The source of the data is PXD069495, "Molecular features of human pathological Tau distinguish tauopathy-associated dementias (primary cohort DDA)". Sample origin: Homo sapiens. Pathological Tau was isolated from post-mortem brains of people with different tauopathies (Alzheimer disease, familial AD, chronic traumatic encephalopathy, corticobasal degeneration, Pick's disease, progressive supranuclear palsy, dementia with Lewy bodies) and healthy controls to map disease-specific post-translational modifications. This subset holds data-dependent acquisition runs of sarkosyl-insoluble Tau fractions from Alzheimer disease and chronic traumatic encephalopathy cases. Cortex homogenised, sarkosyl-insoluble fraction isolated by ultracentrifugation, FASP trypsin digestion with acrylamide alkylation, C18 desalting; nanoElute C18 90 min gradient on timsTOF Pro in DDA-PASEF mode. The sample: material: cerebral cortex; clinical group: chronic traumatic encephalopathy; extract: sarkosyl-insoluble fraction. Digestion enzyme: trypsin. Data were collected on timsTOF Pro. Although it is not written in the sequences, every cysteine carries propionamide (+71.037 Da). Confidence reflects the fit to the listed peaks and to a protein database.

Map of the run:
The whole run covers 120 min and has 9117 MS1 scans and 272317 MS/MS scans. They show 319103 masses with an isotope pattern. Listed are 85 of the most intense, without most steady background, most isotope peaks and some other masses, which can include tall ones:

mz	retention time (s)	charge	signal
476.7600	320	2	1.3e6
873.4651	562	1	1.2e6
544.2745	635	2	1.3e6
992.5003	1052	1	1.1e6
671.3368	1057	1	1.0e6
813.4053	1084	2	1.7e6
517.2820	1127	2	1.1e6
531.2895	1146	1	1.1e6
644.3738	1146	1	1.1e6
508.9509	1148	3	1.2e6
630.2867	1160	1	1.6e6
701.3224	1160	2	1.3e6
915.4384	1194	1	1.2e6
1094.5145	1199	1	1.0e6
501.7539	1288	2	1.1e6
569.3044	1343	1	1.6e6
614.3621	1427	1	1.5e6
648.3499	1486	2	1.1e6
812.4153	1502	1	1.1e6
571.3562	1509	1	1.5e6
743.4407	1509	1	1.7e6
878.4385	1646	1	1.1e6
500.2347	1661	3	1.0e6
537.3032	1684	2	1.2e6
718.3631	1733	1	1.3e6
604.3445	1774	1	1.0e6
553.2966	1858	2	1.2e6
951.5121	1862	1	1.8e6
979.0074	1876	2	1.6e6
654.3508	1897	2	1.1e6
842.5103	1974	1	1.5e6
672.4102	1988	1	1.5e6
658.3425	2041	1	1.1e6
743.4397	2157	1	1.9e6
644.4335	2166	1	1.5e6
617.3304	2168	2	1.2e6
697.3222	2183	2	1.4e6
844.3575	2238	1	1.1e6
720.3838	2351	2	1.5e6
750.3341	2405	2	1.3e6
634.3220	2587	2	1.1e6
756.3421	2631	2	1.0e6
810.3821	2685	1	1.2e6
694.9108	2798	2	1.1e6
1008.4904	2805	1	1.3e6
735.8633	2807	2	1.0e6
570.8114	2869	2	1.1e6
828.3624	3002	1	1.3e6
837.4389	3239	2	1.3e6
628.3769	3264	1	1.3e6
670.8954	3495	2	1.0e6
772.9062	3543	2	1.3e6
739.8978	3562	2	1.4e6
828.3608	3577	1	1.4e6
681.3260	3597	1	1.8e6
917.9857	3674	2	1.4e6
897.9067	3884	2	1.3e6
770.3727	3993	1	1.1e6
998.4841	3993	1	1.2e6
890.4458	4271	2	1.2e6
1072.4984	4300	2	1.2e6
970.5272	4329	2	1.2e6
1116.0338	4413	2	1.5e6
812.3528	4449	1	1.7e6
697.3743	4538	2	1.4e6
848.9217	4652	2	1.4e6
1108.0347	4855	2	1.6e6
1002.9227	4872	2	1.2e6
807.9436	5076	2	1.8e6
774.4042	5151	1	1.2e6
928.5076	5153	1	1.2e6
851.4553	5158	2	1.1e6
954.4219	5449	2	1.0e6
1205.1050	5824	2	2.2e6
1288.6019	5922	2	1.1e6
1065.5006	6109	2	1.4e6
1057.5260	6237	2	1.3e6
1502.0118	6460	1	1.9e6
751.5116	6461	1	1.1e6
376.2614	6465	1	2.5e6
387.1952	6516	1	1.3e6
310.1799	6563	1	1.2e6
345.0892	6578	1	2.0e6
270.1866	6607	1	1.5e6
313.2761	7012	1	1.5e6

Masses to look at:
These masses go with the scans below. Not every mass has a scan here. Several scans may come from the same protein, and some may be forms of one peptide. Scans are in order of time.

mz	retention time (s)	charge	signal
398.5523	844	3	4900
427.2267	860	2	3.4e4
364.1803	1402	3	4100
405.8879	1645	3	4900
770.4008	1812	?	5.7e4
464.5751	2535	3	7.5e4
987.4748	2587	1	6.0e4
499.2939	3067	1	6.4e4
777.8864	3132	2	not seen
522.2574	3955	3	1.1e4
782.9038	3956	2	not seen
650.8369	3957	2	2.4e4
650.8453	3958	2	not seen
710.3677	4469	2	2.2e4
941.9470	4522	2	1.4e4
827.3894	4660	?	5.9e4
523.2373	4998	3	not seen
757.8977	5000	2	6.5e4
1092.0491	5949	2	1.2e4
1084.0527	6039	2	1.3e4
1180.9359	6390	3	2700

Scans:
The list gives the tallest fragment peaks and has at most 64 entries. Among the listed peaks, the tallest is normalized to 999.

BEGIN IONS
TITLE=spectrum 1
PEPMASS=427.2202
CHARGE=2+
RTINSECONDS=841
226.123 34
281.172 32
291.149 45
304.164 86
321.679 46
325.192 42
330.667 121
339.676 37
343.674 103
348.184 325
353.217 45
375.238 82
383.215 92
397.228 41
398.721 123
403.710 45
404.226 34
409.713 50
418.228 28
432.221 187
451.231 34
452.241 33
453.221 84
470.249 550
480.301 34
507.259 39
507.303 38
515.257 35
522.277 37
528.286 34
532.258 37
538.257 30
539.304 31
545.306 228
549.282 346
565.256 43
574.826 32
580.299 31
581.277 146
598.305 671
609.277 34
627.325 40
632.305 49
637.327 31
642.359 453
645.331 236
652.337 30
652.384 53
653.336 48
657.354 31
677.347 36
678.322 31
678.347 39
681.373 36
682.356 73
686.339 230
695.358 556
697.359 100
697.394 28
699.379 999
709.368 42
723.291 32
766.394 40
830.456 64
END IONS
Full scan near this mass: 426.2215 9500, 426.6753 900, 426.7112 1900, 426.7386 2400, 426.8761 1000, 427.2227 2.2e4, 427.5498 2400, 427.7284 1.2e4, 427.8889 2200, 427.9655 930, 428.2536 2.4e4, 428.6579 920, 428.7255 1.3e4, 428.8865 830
Peptide: SAPQSHAR (99%)
Assigned peaks:
| m/z | ion |
|---|---|
| 348.184 | y6++ |
| 383.215 | y3+ |
| 452.241 | y4-H2O+ |
| 453.221 | y4-NH3+ |
| 470.249 | y4+ |
| 580.299 | y5-H2O+ |
| 581.277 | y5-NH3+ |
| 598.305 | y5+ |
| 677.347 | y6-H2O+ |
| 695.358 | y6+ |
| 766.394 | y7+ |

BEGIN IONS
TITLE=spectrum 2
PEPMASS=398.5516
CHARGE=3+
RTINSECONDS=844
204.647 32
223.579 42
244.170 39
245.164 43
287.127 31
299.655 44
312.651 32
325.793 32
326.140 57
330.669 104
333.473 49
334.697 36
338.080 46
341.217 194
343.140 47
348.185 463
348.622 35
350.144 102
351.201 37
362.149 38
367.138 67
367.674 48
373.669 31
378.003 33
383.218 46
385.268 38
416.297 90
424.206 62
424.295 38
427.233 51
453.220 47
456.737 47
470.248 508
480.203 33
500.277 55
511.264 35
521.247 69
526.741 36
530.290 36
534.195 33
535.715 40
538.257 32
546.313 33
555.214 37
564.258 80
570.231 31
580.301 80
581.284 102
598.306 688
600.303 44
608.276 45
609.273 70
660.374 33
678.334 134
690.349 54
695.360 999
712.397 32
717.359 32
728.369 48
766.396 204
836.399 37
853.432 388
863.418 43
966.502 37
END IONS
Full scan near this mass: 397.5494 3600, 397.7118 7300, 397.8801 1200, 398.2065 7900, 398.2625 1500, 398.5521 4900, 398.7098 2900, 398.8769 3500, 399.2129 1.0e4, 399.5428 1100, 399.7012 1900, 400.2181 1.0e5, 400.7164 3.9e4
Relative to scan 1, the neutral mass is about 340.21 Da heavier. Shared peaks include that scan's y3+, y4+, y5+, y6+, y6++ and y7+.
Peptide: AGVISAPQSHAR (99%)
Assigned peaks:
| m/z | ion |
|---|---|
| 299.655 | y5++ |
| 341.217 | b4+ |
| 348.185 | y6++ |
| 383.218 | y3+ |
| 453.220 | y4-NH3+ |
| 470.248 | y4+ |
| 521.247 | int(PQSHA) |
| 580.301 | y5-H2O+ |
| 581.284 | y5-NH3+ |
| 598.306 | y5+ |
| 678.334 | y6-NH3+ |
| 695.360 | y6+ |
| 766.396 | y7+ |
| 836.399 | y8-NH3+ |
| 853.432 | y8+ |
| 966.502 | y9+ |

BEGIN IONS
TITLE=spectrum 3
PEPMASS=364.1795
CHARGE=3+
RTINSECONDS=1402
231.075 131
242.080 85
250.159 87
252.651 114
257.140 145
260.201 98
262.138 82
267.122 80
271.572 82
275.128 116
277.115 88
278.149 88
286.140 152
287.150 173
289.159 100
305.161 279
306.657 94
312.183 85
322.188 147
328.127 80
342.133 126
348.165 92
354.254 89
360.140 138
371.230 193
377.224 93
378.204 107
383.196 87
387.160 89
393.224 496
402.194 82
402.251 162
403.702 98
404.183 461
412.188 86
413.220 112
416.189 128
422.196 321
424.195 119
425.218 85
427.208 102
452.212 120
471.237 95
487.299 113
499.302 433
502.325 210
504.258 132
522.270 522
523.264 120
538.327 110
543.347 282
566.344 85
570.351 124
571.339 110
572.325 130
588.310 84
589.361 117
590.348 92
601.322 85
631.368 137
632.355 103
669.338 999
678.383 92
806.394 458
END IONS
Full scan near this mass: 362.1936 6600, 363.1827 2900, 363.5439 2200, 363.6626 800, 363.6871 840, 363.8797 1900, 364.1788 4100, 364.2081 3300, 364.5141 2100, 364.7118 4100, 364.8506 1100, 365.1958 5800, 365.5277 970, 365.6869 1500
Peptide: FHHFEAFR (99%)
Assigned peaks:
| m/z | ion |
|---|---|
| 257.140 | a2+ |
| 267.122 | b2-H2O+ |
| 275.128 | int(HH) |
| 305.161 | y2-NH3+ |
| 322.188 | y2+ |
| 393.224 | y3+ |
| 403.702 | y6++ |
| 404.183 | b3-H2O+ |
| 422.196 | b3+ |
| 504.258 | y4-H2O+ |
| 522.270 | y4+ |
| 669.338 | y5+ |
| 806.394 | y6+ |

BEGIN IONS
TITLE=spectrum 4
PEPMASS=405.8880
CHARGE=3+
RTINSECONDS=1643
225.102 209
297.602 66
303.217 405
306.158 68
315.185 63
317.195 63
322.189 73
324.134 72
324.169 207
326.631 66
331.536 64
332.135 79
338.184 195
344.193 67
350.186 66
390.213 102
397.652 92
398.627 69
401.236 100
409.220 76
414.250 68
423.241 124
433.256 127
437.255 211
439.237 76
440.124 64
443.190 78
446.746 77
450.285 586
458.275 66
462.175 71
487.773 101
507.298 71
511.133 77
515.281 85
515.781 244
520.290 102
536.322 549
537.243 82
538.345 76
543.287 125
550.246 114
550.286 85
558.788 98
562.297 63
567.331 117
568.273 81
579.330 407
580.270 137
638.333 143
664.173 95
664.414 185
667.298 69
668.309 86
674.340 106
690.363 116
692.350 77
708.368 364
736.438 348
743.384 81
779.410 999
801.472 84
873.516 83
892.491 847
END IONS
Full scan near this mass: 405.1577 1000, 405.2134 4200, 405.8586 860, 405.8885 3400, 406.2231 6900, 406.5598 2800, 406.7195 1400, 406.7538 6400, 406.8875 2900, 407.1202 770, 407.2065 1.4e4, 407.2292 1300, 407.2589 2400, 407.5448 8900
Peptide: VSHLESM(+15.99)LRK (95%)
Assigned peaks:
| m/z | ion |
|---|---|
| 303.217 | y2+ |
| 306.158 | b3-H2O+ |
| 324.169 | b3+ |
| 338.184 | int(SHL) |
| 390.213 | y6++ |
| 437.255 | b4+ |
| 446.746 | y7++ |
| 515.281 | y8++ |
| 550.286 | y9-NH3++ |
| 558.788 | y9++ |
| 779.410 | y6+ |
| 892.491 | y7+ |

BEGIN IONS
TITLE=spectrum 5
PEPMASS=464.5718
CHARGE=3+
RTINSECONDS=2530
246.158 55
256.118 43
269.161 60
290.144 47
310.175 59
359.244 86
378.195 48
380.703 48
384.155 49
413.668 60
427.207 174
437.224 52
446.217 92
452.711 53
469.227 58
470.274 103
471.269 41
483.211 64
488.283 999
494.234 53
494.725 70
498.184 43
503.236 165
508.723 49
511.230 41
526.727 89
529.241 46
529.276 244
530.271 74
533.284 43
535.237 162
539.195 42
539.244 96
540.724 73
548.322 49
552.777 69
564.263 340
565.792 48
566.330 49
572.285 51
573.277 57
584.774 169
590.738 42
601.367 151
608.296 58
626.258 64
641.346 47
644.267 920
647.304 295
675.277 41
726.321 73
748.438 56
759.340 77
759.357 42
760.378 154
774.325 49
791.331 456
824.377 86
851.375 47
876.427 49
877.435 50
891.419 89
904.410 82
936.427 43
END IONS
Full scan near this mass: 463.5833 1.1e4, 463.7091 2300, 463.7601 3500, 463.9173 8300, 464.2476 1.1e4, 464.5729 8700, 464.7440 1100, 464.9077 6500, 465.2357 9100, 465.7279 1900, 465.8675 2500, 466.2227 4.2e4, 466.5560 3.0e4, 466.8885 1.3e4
Peptide: ERNEDFIEIAR (99%)
Assigned peaks:
| m/z | ion |
|---|---|
| 246.158 | y2+ |
| 256.118 | b4-H2O++ |
| 359.244 | y3+ |
| 452.711 | b7++ |
| 470.274 | y4-H2O+ |
| 488.283 | y4+ |
| 508.723 | b8-NH3++ |
| 511.230 | b4-H2O+ |
| 529.241 | b4+ |
| 601.367 | y5+ |
| 626.258 | b5-H2O+ |
| 644.267 | b5+ |
| 748.438 | y6+ |
| 791.331 | b6+ |
| 876.427 | a7+ |
| 877.435 | a7+ isotope |
| 904.410 | b7+ |

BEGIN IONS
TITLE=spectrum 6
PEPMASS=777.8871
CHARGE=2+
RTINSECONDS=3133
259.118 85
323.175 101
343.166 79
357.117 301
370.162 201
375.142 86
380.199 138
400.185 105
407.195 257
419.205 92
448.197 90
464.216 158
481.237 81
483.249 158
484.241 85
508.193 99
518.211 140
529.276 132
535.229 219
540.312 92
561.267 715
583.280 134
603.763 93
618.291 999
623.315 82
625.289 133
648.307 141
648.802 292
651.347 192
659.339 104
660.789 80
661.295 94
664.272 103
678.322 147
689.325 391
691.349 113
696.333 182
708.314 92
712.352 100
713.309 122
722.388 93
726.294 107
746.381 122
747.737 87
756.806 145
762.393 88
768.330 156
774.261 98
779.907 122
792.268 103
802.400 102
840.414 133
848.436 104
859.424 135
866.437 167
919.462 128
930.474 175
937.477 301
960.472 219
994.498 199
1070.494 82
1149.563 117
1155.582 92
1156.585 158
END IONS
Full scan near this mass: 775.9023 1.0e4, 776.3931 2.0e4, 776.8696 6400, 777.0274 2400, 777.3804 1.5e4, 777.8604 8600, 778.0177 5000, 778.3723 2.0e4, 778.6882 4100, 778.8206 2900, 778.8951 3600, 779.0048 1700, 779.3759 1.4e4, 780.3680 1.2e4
Peptide: SQPSPQAGLAGPGPAGY (99%)
Assigned peaks:
| m/z | ion |
|---|---|
| 323.175 | int(PGPA) |
| 400.185 | b4+ |
| 407.195 | y4+ |
| 464.216 | y5+ |
| 561.267 | y6+ |
| 618.291 | y7+ |
| 625.289 | b6+ |
| 678.322 | b7-H2O+ |
| 689.325 | y8+ |
| 696.333 | b7+ |
| 802.400 | y9+ |
| 848.436 | b9-H2O+ |
| 859.424 | y10+ |
| 866.437 | b9+ |
| 919.462 | b10-H2O+ |
| 930.474 | y11+ |
| 937.477 | b10+ |
| 994.498 | b11+ |
| 1155.582 | y13+ |

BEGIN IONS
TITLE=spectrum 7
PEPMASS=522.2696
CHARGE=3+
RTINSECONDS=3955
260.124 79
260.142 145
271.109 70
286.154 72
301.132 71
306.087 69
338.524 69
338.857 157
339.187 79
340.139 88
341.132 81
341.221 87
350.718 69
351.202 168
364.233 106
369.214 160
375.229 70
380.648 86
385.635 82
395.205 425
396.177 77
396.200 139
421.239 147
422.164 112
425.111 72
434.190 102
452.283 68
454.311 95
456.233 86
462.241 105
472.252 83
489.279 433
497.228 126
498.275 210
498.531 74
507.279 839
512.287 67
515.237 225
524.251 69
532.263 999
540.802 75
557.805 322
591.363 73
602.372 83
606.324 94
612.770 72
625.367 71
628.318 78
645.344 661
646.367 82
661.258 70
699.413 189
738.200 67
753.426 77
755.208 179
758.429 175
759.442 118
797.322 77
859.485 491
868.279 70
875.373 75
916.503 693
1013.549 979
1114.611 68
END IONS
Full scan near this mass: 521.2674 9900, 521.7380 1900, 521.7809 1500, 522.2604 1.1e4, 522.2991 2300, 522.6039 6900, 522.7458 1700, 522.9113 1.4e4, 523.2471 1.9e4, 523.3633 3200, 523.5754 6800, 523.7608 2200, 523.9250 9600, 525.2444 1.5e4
Peptide: YTWTPGTLLHYGR (99%)
Assigned peaks:
| m/z | ion |
|---|---|
| 301.132 | int(HY) |
| 364.233 | int(LLH) |
| 369.214 | int(PGTL) |
| 395.205 | y3+ |
| 421.239 | y7-H2O++ |
| 498.275 | y9-H2O++ |
| 507.279 | y9++ |
| 515.237 | y4-NH3+ |
| 532.263 | y4+ |
| 557.805 | y10++ |
| 628.318 | y5-NH3+ |
| 645.344 | y5+ |
| 758.429 | y6+ |
| 859.485 | y7+ |
| 916.503 | y8+ |
| 1013.549 | y9+ |
| 1114.611 | y10+ |

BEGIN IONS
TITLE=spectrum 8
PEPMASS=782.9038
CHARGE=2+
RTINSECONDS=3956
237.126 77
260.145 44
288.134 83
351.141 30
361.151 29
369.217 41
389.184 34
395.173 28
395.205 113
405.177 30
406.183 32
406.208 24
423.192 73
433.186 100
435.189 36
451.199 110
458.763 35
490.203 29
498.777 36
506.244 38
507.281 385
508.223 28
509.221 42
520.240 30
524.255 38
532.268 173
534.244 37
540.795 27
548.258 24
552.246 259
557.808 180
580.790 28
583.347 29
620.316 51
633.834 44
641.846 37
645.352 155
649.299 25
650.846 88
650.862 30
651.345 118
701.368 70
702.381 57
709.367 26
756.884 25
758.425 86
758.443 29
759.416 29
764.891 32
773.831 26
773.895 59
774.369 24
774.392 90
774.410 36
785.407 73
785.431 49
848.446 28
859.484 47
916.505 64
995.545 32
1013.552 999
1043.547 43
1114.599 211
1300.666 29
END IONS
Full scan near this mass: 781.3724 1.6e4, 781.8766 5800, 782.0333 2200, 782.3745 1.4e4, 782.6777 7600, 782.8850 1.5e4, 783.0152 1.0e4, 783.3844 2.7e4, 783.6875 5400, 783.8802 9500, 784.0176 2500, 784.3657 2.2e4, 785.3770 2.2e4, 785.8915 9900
Same neutral mass as scan 7, in a different charge state and at about the same time. The peaks in common include that scan's y5+, y6+, y7+, y8+, y9+, y9++, y10+ and y10++.
Peptide: YTWTPGTLLHYGR (99%)
Assigned peaks:
| m/z | ion |
|---|---|
| 237.126 | a2+ |
| 288.134 | int(TW) |
| 369.217 | int(PGTL) |
| 389.184 | int(TWT) |
| 395.205 | y3+ |
| 433.186 | b3-H2O+ |
| 451.199 | b3+ |
| 507.281 | y9++ |
| 524.255 | a4+ |
| 532.268 | y4+ |
| 534.244 | b4-H2O+ |
| 552.246 | b4+ |
| 557.808 | y10++ |
| 641.846 | y11-H2O++ |
| 645.352 | y5+ |
| 649.299 | b5+ |
| 650.846 | y11++ |
| 651.345 | y11++ isotope |
| 701.368 | y12++ |
| 758.425 | y6+ |
| 773.895 | precursor-H2O++ |
| 774.392 | precursor-NH3++ |
| 859.484 | y7+ |
| 916.505 | y8+ |
| 995.545 | y9-H2O+ |
| 1013.552 | y9+ |
| 1114.599 | y10+ |
| 1300.666 | y11+ |

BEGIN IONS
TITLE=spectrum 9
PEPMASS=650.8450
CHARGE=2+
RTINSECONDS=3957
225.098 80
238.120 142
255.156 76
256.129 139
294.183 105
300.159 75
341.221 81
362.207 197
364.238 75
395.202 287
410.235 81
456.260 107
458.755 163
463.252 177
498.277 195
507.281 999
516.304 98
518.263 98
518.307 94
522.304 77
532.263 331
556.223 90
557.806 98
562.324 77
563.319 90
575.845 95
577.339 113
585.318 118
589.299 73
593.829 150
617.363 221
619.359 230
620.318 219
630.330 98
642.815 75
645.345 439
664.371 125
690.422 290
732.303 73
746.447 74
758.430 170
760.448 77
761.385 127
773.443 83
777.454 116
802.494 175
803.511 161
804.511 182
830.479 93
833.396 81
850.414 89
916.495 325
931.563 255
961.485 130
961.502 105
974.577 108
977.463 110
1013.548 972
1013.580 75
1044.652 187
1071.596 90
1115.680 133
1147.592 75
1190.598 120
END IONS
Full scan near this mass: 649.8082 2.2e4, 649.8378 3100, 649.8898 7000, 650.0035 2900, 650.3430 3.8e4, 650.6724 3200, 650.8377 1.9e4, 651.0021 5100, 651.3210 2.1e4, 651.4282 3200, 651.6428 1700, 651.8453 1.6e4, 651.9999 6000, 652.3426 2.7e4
Relative to scan 7, the neutral mass is about 264.11 Da lighter. Shared peaks include scan 7's y3+, y4+, y5+, y6+, y8+, y9+, y9++ and y10++.
Peptide: WTPGTLLHYGR (99%)
Assigned peaks:
| m/z | ion |
|---|---|
| 238.120 | int(TPG-H2O) |
| 256.129 | int(TPG) |
| 395.202 | y3+ |
| 458.755 | y8++ |
| 498.277 | y9-H2O++ |
| 507.281 | y9++ |
| 532.263 | y4+ |
| 557.806 | y10++ |
| 619.359 | int(PGTLLH) |
| 645.345 | y5+ |
| 758.430 | y6+ |
| 916.495 | y8+ |
| 1013.548 | y9+ |

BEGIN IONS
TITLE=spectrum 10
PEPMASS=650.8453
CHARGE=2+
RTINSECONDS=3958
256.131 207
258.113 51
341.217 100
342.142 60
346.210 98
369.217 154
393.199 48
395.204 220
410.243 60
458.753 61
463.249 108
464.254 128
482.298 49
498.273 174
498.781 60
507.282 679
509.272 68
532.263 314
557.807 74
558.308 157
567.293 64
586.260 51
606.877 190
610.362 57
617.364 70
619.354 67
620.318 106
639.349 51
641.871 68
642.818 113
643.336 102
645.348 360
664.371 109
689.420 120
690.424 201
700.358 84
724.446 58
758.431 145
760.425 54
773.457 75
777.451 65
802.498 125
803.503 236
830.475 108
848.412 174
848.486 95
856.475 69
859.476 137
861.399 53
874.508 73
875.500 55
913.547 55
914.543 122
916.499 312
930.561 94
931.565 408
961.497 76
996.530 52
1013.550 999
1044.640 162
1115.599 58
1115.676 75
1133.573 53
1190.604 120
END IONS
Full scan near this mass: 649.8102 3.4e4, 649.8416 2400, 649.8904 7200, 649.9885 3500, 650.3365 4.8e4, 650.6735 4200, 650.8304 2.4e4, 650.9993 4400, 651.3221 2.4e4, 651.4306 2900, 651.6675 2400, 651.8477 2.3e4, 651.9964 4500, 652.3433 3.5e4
The same precursor as scan 9 and at about the same time. Shared peaks include that scan's y4+, y5+, y6+, y8+, y8++, y9+, y9++ and y10++.
Peptide: WTPGTLLHYGR (99%)
Assigned peaks:
| m/z | ion |
|---|---|
| 256.131 | int(TPG) |
| 369.217 | int(PGTL) |
| 395.204 | y3+ |
| 458.753 | y8++ |
| 482.298 | int(PGTLL) |
| 498.273 | y9-H2O++ |
| 507.282 | y9++ |
| 532.263 | y4+ |
| 557.807 | y10++ |
| 619.354 | int(PGTLLH) |
| 645.348 | y5+ |
| 758.431 | y6+ |
| 859.476 | y7+ |
| 916.499 | y8+ |
| 996.530 | y9-NH3+ |
| 1013.550 | y9+ |

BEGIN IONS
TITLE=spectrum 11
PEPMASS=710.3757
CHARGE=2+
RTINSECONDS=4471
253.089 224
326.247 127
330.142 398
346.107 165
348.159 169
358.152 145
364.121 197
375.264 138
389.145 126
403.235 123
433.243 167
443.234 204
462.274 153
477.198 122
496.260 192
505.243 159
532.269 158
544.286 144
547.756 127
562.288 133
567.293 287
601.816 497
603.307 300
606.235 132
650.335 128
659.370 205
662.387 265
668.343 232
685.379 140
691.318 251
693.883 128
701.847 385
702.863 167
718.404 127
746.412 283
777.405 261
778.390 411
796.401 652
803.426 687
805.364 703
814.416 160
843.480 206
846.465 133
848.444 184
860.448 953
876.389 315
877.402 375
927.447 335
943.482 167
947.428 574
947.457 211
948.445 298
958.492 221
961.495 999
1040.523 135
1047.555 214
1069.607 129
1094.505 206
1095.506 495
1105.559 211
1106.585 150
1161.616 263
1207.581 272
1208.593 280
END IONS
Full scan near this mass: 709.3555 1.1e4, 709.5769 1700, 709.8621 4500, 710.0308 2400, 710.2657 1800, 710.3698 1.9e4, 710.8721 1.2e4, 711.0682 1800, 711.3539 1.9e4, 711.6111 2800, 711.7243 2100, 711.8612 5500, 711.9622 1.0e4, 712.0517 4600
Peptide: LVLFAANWDQSR (99%)
Assigned peaks:
| m/z | ion |
|---|---|
| 326.247 | b3+ |
| 505.243 | y4+ |
| 547.756 | y9++ |
| 691.318 | y5+ |
| 701.847 | precursor-NH3++ |
| 805.364 | y6+ |
| 876.389 | y7+ |
| 947.428 | y8+ |
| 1094.505 | y9+ |
| 1207.581 | y10+ |
| 1208.593 | y10+ isotope |

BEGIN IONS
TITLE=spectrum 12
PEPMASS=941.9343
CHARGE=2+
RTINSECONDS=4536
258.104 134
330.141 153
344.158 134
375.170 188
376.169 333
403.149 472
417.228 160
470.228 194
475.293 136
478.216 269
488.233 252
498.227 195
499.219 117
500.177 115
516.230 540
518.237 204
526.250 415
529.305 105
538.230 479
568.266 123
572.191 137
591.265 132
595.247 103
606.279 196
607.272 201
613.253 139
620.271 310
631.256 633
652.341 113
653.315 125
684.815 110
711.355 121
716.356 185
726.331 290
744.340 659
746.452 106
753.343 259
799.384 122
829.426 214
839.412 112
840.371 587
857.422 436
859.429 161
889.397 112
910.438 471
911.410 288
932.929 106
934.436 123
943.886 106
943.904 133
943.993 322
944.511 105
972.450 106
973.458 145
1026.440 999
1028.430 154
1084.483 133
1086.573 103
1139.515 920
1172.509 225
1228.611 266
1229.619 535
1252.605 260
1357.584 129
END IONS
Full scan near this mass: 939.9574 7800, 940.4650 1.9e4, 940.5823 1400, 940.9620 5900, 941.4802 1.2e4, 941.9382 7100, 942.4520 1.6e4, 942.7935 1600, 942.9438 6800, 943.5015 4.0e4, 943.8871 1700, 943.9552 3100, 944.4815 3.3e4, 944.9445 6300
Peptide: SAEDLDLLN(+0.98)ASFQDESK (99%)
Assigned peaks:
| m/z | ion |
|---|---|
| 403.149 | b4+ |
| 478.216 | y4+ |
| 488.233 | a5+ |
| 516.230 | b5+ |
| 606.279 | y5+ |
| 613.253 | b6-H2O+ |
| 631.256 | b6+ |
| 726.331 | b7-H2O+ |
| 744.340 | b7+ |
| 753.343 | y6+ |
| 829.426 | a8+ |
| 839.412 | b8-H2O+ |
| 840.371 | y7+ |
| 857.422 | b8+ |
| 911.410 | y8+ |
| 932.929 | precursor-H2O++ |
| 972.450 | b9+ |
| 1026.440 | y9+ |
| 1139.515 | y10+ |
| 1252.605 | y11+ |

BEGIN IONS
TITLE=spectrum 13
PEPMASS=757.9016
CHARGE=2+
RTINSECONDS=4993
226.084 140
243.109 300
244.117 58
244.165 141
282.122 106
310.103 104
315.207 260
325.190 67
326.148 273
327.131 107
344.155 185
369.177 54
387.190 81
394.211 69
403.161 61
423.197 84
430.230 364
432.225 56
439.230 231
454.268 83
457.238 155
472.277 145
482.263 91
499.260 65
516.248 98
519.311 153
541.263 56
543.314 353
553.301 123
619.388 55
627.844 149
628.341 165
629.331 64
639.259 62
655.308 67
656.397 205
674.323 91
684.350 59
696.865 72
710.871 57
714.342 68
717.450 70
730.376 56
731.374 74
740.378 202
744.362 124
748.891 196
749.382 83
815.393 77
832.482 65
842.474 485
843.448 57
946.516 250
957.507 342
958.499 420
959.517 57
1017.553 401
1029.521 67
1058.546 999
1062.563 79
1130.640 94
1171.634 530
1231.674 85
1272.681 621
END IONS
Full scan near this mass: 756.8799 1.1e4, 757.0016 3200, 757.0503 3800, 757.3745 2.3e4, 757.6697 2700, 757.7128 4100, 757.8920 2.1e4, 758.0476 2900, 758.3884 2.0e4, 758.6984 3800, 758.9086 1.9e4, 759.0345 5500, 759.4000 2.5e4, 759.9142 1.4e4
Peptide: NQTLTDWLLDAPK (99%)
Assigned peaks:
| m/z | ion |
|---|---|
| 226.084 | b2-NH3+ |
| 243.109 | b2+ |
| 244.165 | y2+ |
| 315.207 | y3+ |
| 326.148 | b3-H2O+ |
| 327.131 | b3-NH3+ |
| 344.155 | b3+ |
| 403.161 | int(TDW) |
| 430.230 | y4+ |
| 439.230 | b4-H2O+ |
| 457.238 | b4+ |
| 516.248 | int(LTDW) |
| 541.263 | b5-NH3+ |
| 543.314 | y5+ |
| 627.844 | y11-H2O++ |
| 628.341 | y11-H2O++ isotope |
| 655.308 | b6-H2O+ |
| 656.397 | y6+ |
| 748.891 | precursor-H2O++ |
| 749.382 | precursor-NH3++ |
| 842.474 | y7+ |
| 957.507 | y8+ |
| 1058.546 | y9+ |
| 1171.634 | y10+ |
| 1272.681 | y11+ |

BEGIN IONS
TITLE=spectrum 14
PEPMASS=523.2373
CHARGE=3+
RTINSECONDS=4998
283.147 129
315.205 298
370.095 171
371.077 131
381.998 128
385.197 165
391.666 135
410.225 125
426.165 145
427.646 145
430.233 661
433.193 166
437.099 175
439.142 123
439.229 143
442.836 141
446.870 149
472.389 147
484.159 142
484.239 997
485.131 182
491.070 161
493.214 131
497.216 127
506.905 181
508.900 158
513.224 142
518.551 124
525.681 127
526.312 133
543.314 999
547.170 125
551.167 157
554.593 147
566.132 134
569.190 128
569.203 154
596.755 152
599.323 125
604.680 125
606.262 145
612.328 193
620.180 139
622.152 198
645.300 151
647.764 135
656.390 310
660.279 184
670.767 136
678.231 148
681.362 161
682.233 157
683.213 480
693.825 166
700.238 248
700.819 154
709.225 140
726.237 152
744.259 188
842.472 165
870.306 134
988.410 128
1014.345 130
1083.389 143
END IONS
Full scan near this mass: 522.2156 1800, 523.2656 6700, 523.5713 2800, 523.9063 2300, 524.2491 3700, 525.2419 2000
Peptide: NQTLTDWLLDAPK with an iron(III) ion in place of three protons (+52.911 Da) (unlocalised) (40%)
Assigned peaks:
| m/z | ion |
|---|---|
| 315.205 | y3+ |
| 430.233 | y4+ |
| 439.229 | b4-H2O+ |
| 543.314 | y5+ |
| 656.390 | y6+ |
| 726.237 | b6+ |
| 842.472 | y7+ |

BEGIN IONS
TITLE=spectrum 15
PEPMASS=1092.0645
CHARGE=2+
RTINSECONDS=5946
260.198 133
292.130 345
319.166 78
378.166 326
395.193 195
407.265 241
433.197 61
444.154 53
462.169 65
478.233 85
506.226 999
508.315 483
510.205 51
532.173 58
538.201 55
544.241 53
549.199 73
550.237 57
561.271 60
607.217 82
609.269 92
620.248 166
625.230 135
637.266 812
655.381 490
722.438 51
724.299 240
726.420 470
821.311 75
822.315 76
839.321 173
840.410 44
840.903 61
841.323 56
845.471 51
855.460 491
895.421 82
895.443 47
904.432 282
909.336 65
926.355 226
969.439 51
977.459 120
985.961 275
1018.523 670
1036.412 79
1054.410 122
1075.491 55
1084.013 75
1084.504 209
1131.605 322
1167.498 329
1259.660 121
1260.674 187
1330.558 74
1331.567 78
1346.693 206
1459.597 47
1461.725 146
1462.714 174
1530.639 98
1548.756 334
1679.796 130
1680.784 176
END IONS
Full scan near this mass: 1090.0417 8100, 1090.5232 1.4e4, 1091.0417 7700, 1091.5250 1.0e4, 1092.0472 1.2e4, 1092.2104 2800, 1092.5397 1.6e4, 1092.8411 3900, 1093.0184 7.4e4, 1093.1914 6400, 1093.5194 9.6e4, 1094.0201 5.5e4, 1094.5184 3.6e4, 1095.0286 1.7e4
Peptide: no reliable match

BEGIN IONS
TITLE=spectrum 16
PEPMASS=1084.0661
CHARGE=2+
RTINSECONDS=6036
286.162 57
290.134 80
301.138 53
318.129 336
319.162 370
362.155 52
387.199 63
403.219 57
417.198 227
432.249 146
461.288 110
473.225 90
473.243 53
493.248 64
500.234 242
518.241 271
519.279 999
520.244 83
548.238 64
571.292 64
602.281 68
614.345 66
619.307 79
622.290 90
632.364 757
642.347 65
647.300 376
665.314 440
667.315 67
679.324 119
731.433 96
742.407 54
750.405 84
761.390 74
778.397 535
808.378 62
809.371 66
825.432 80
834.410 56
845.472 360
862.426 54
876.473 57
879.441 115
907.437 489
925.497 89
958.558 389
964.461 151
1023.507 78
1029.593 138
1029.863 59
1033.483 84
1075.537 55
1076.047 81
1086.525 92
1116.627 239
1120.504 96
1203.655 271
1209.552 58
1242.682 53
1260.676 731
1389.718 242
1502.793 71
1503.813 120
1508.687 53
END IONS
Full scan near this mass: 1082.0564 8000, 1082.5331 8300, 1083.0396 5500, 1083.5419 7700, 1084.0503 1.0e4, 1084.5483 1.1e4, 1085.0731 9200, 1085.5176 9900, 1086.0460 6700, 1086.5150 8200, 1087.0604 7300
Peptide: MWVTFLEGSSALNVLSLN(+0.98)GK (90%)
Assigned peaks:
| m/z | ion |
|---|---|
| 290.134 | a2+ |
| 318.129 | b2+ |
| 319.162 | y3+ |
| 417.198 | b3+ |
| 432.249 | y4+ |
| 500.234 | b4-H2O+ |
| 518.241 | b4+ |
| 519.279 | y5+ |
| 614.345 | y6-H2O+ |
| 632.364 | y6+ |
| 647.300 | b5-H2O+ |
| 665.314 | b5+ |
| 731.433 | y7+ |
| 750.405 | a6+ |
| 778.397 | b6+ |
| 825.432 | y16++ |
| 845.472 | y8+ |
| 879.441 | a7+ |
| 907.437 | b7+ |
| 925.497 | y18++ |
| 958.558 | y9+ |
| 964.461 | b8+ |
| 1029.593 | y10+ |
| 1033.483 | b9-H2O+ |
| 1075.537 | precursor-NH3++ |
| 1076.047 | precursor-NH3++ isotope |
| 1116.627 | y11+ |
| 1120.504 | b10-H2O+ |
| 1203.655 | y12+ |
| 1209.552 | b11+ |
| 1242.682 | y13-H2O+ |
| 1260.676 | y13+ |
| 1389.718 | y14+ |
| 1502.793 | y15+ |

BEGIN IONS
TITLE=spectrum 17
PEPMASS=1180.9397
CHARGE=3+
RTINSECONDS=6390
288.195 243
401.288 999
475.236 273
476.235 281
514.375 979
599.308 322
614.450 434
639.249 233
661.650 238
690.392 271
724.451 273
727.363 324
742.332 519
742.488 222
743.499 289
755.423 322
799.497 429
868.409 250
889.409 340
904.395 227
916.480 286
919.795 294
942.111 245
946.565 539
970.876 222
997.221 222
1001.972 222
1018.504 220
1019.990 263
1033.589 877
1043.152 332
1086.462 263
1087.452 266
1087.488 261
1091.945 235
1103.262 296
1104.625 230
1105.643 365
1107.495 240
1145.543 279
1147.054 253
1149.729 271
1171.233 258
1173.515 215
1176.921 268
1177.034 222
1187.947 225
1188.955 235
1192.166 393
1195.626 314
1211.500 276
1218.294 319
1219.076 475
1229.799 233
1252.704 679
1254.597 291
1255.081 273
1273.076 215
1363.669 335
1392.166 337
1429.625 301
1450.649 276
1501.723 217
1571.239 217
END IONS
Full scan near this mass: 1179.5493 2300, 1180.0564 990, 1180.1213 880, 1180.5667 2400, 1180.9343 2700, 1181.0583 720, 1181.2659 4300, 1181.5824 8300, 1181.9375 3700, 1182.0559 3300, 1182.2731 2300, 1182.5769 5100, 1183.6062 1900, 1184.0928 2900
Peptide: SSLPENNFFDDALIDELLQQFASFGEVILIR (90%)
Assigned peaks:
| m/z | ion |
|---|---|
| 401.288 | y3+ |
| 514.375 | y4+ |
| 690.392 | y12++ |
| 742.332 | b7+ |
| 742.488 | y6+ |
| 799.497 | y7+ |
| 889.409 | b8+ |
| 946.565 | y8+ |
| 1033.589 | y9+ |
| 1104.625 | y10+ |
| 1450.649 | b13+ |

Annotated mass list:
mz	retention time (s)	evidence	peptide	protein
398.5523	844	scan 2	AGVISAPQSHAR	SYNJ1
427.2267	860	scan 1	SAPQSHAR	SYNJ1
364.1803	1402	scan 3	FHHFEAFR	CLVS2
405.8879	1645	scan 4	VSHLESM(+15.99)LRK	SIPA1
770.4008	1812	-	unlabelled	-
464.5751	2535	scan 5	ERNEDFIEIAR	SYNJ1
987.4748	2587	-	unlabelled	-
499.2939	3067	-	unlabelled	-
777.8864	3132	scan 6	SQPSPQAGLAGPGPAGY	SYNJ1
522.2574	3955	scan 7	YTWTPGTLLHYGR	SYNJ1
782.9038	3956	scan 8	YTWTPGTLLHYGR	SYNJ1
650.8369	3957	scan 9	WTPGTLLHYGR	SYNJ1
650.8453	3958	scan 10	WTPGTLLHYGR	SYNJ1
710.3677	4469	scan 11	LVLFAANWDQSR	CLVS2
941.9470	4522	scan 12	SAEDLDLLN(+0.98)ASFQDESK	SYNJ1
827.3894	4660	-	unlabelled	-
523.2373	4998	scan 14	NQTLTDWLLDAPK, carrying an iron(III) ion in place of three protons (+52.911 Da) at an undetermined site (only a guess)	SYNJ1, if the peptide is right
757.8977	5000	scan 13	NQTLTDWLLDAPK	SYNJ1
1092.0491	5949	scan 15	unlabelled	-
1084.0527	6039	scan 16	MWVTFLEGSSALNVLSLN(+0.98)GK	SYNJ1
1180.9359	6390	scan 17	SSLPENNFFDDALIDELLQQFASFGEVILIR	SYNJ1

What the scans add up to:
- Scans 1, 2, 5, 6, 7, 8, 9, 10, 12, 13, 16 and 17: 10 peptides of Synaptojanin-1 (SYNJ1, O43426). These scans cover residues 555-567, 699-709, 820-836, 839-851, 902-932, 938-957, 1175-1191 and 1202-1213 of its 1573 residues. Scan 14 may belong here too.
- Scans 3 and 11: 2 peptides of Clavesin-2 (CLVS2, Q5SYC1). These scans cover residues 63-70 and 119-130 of its 327 residues.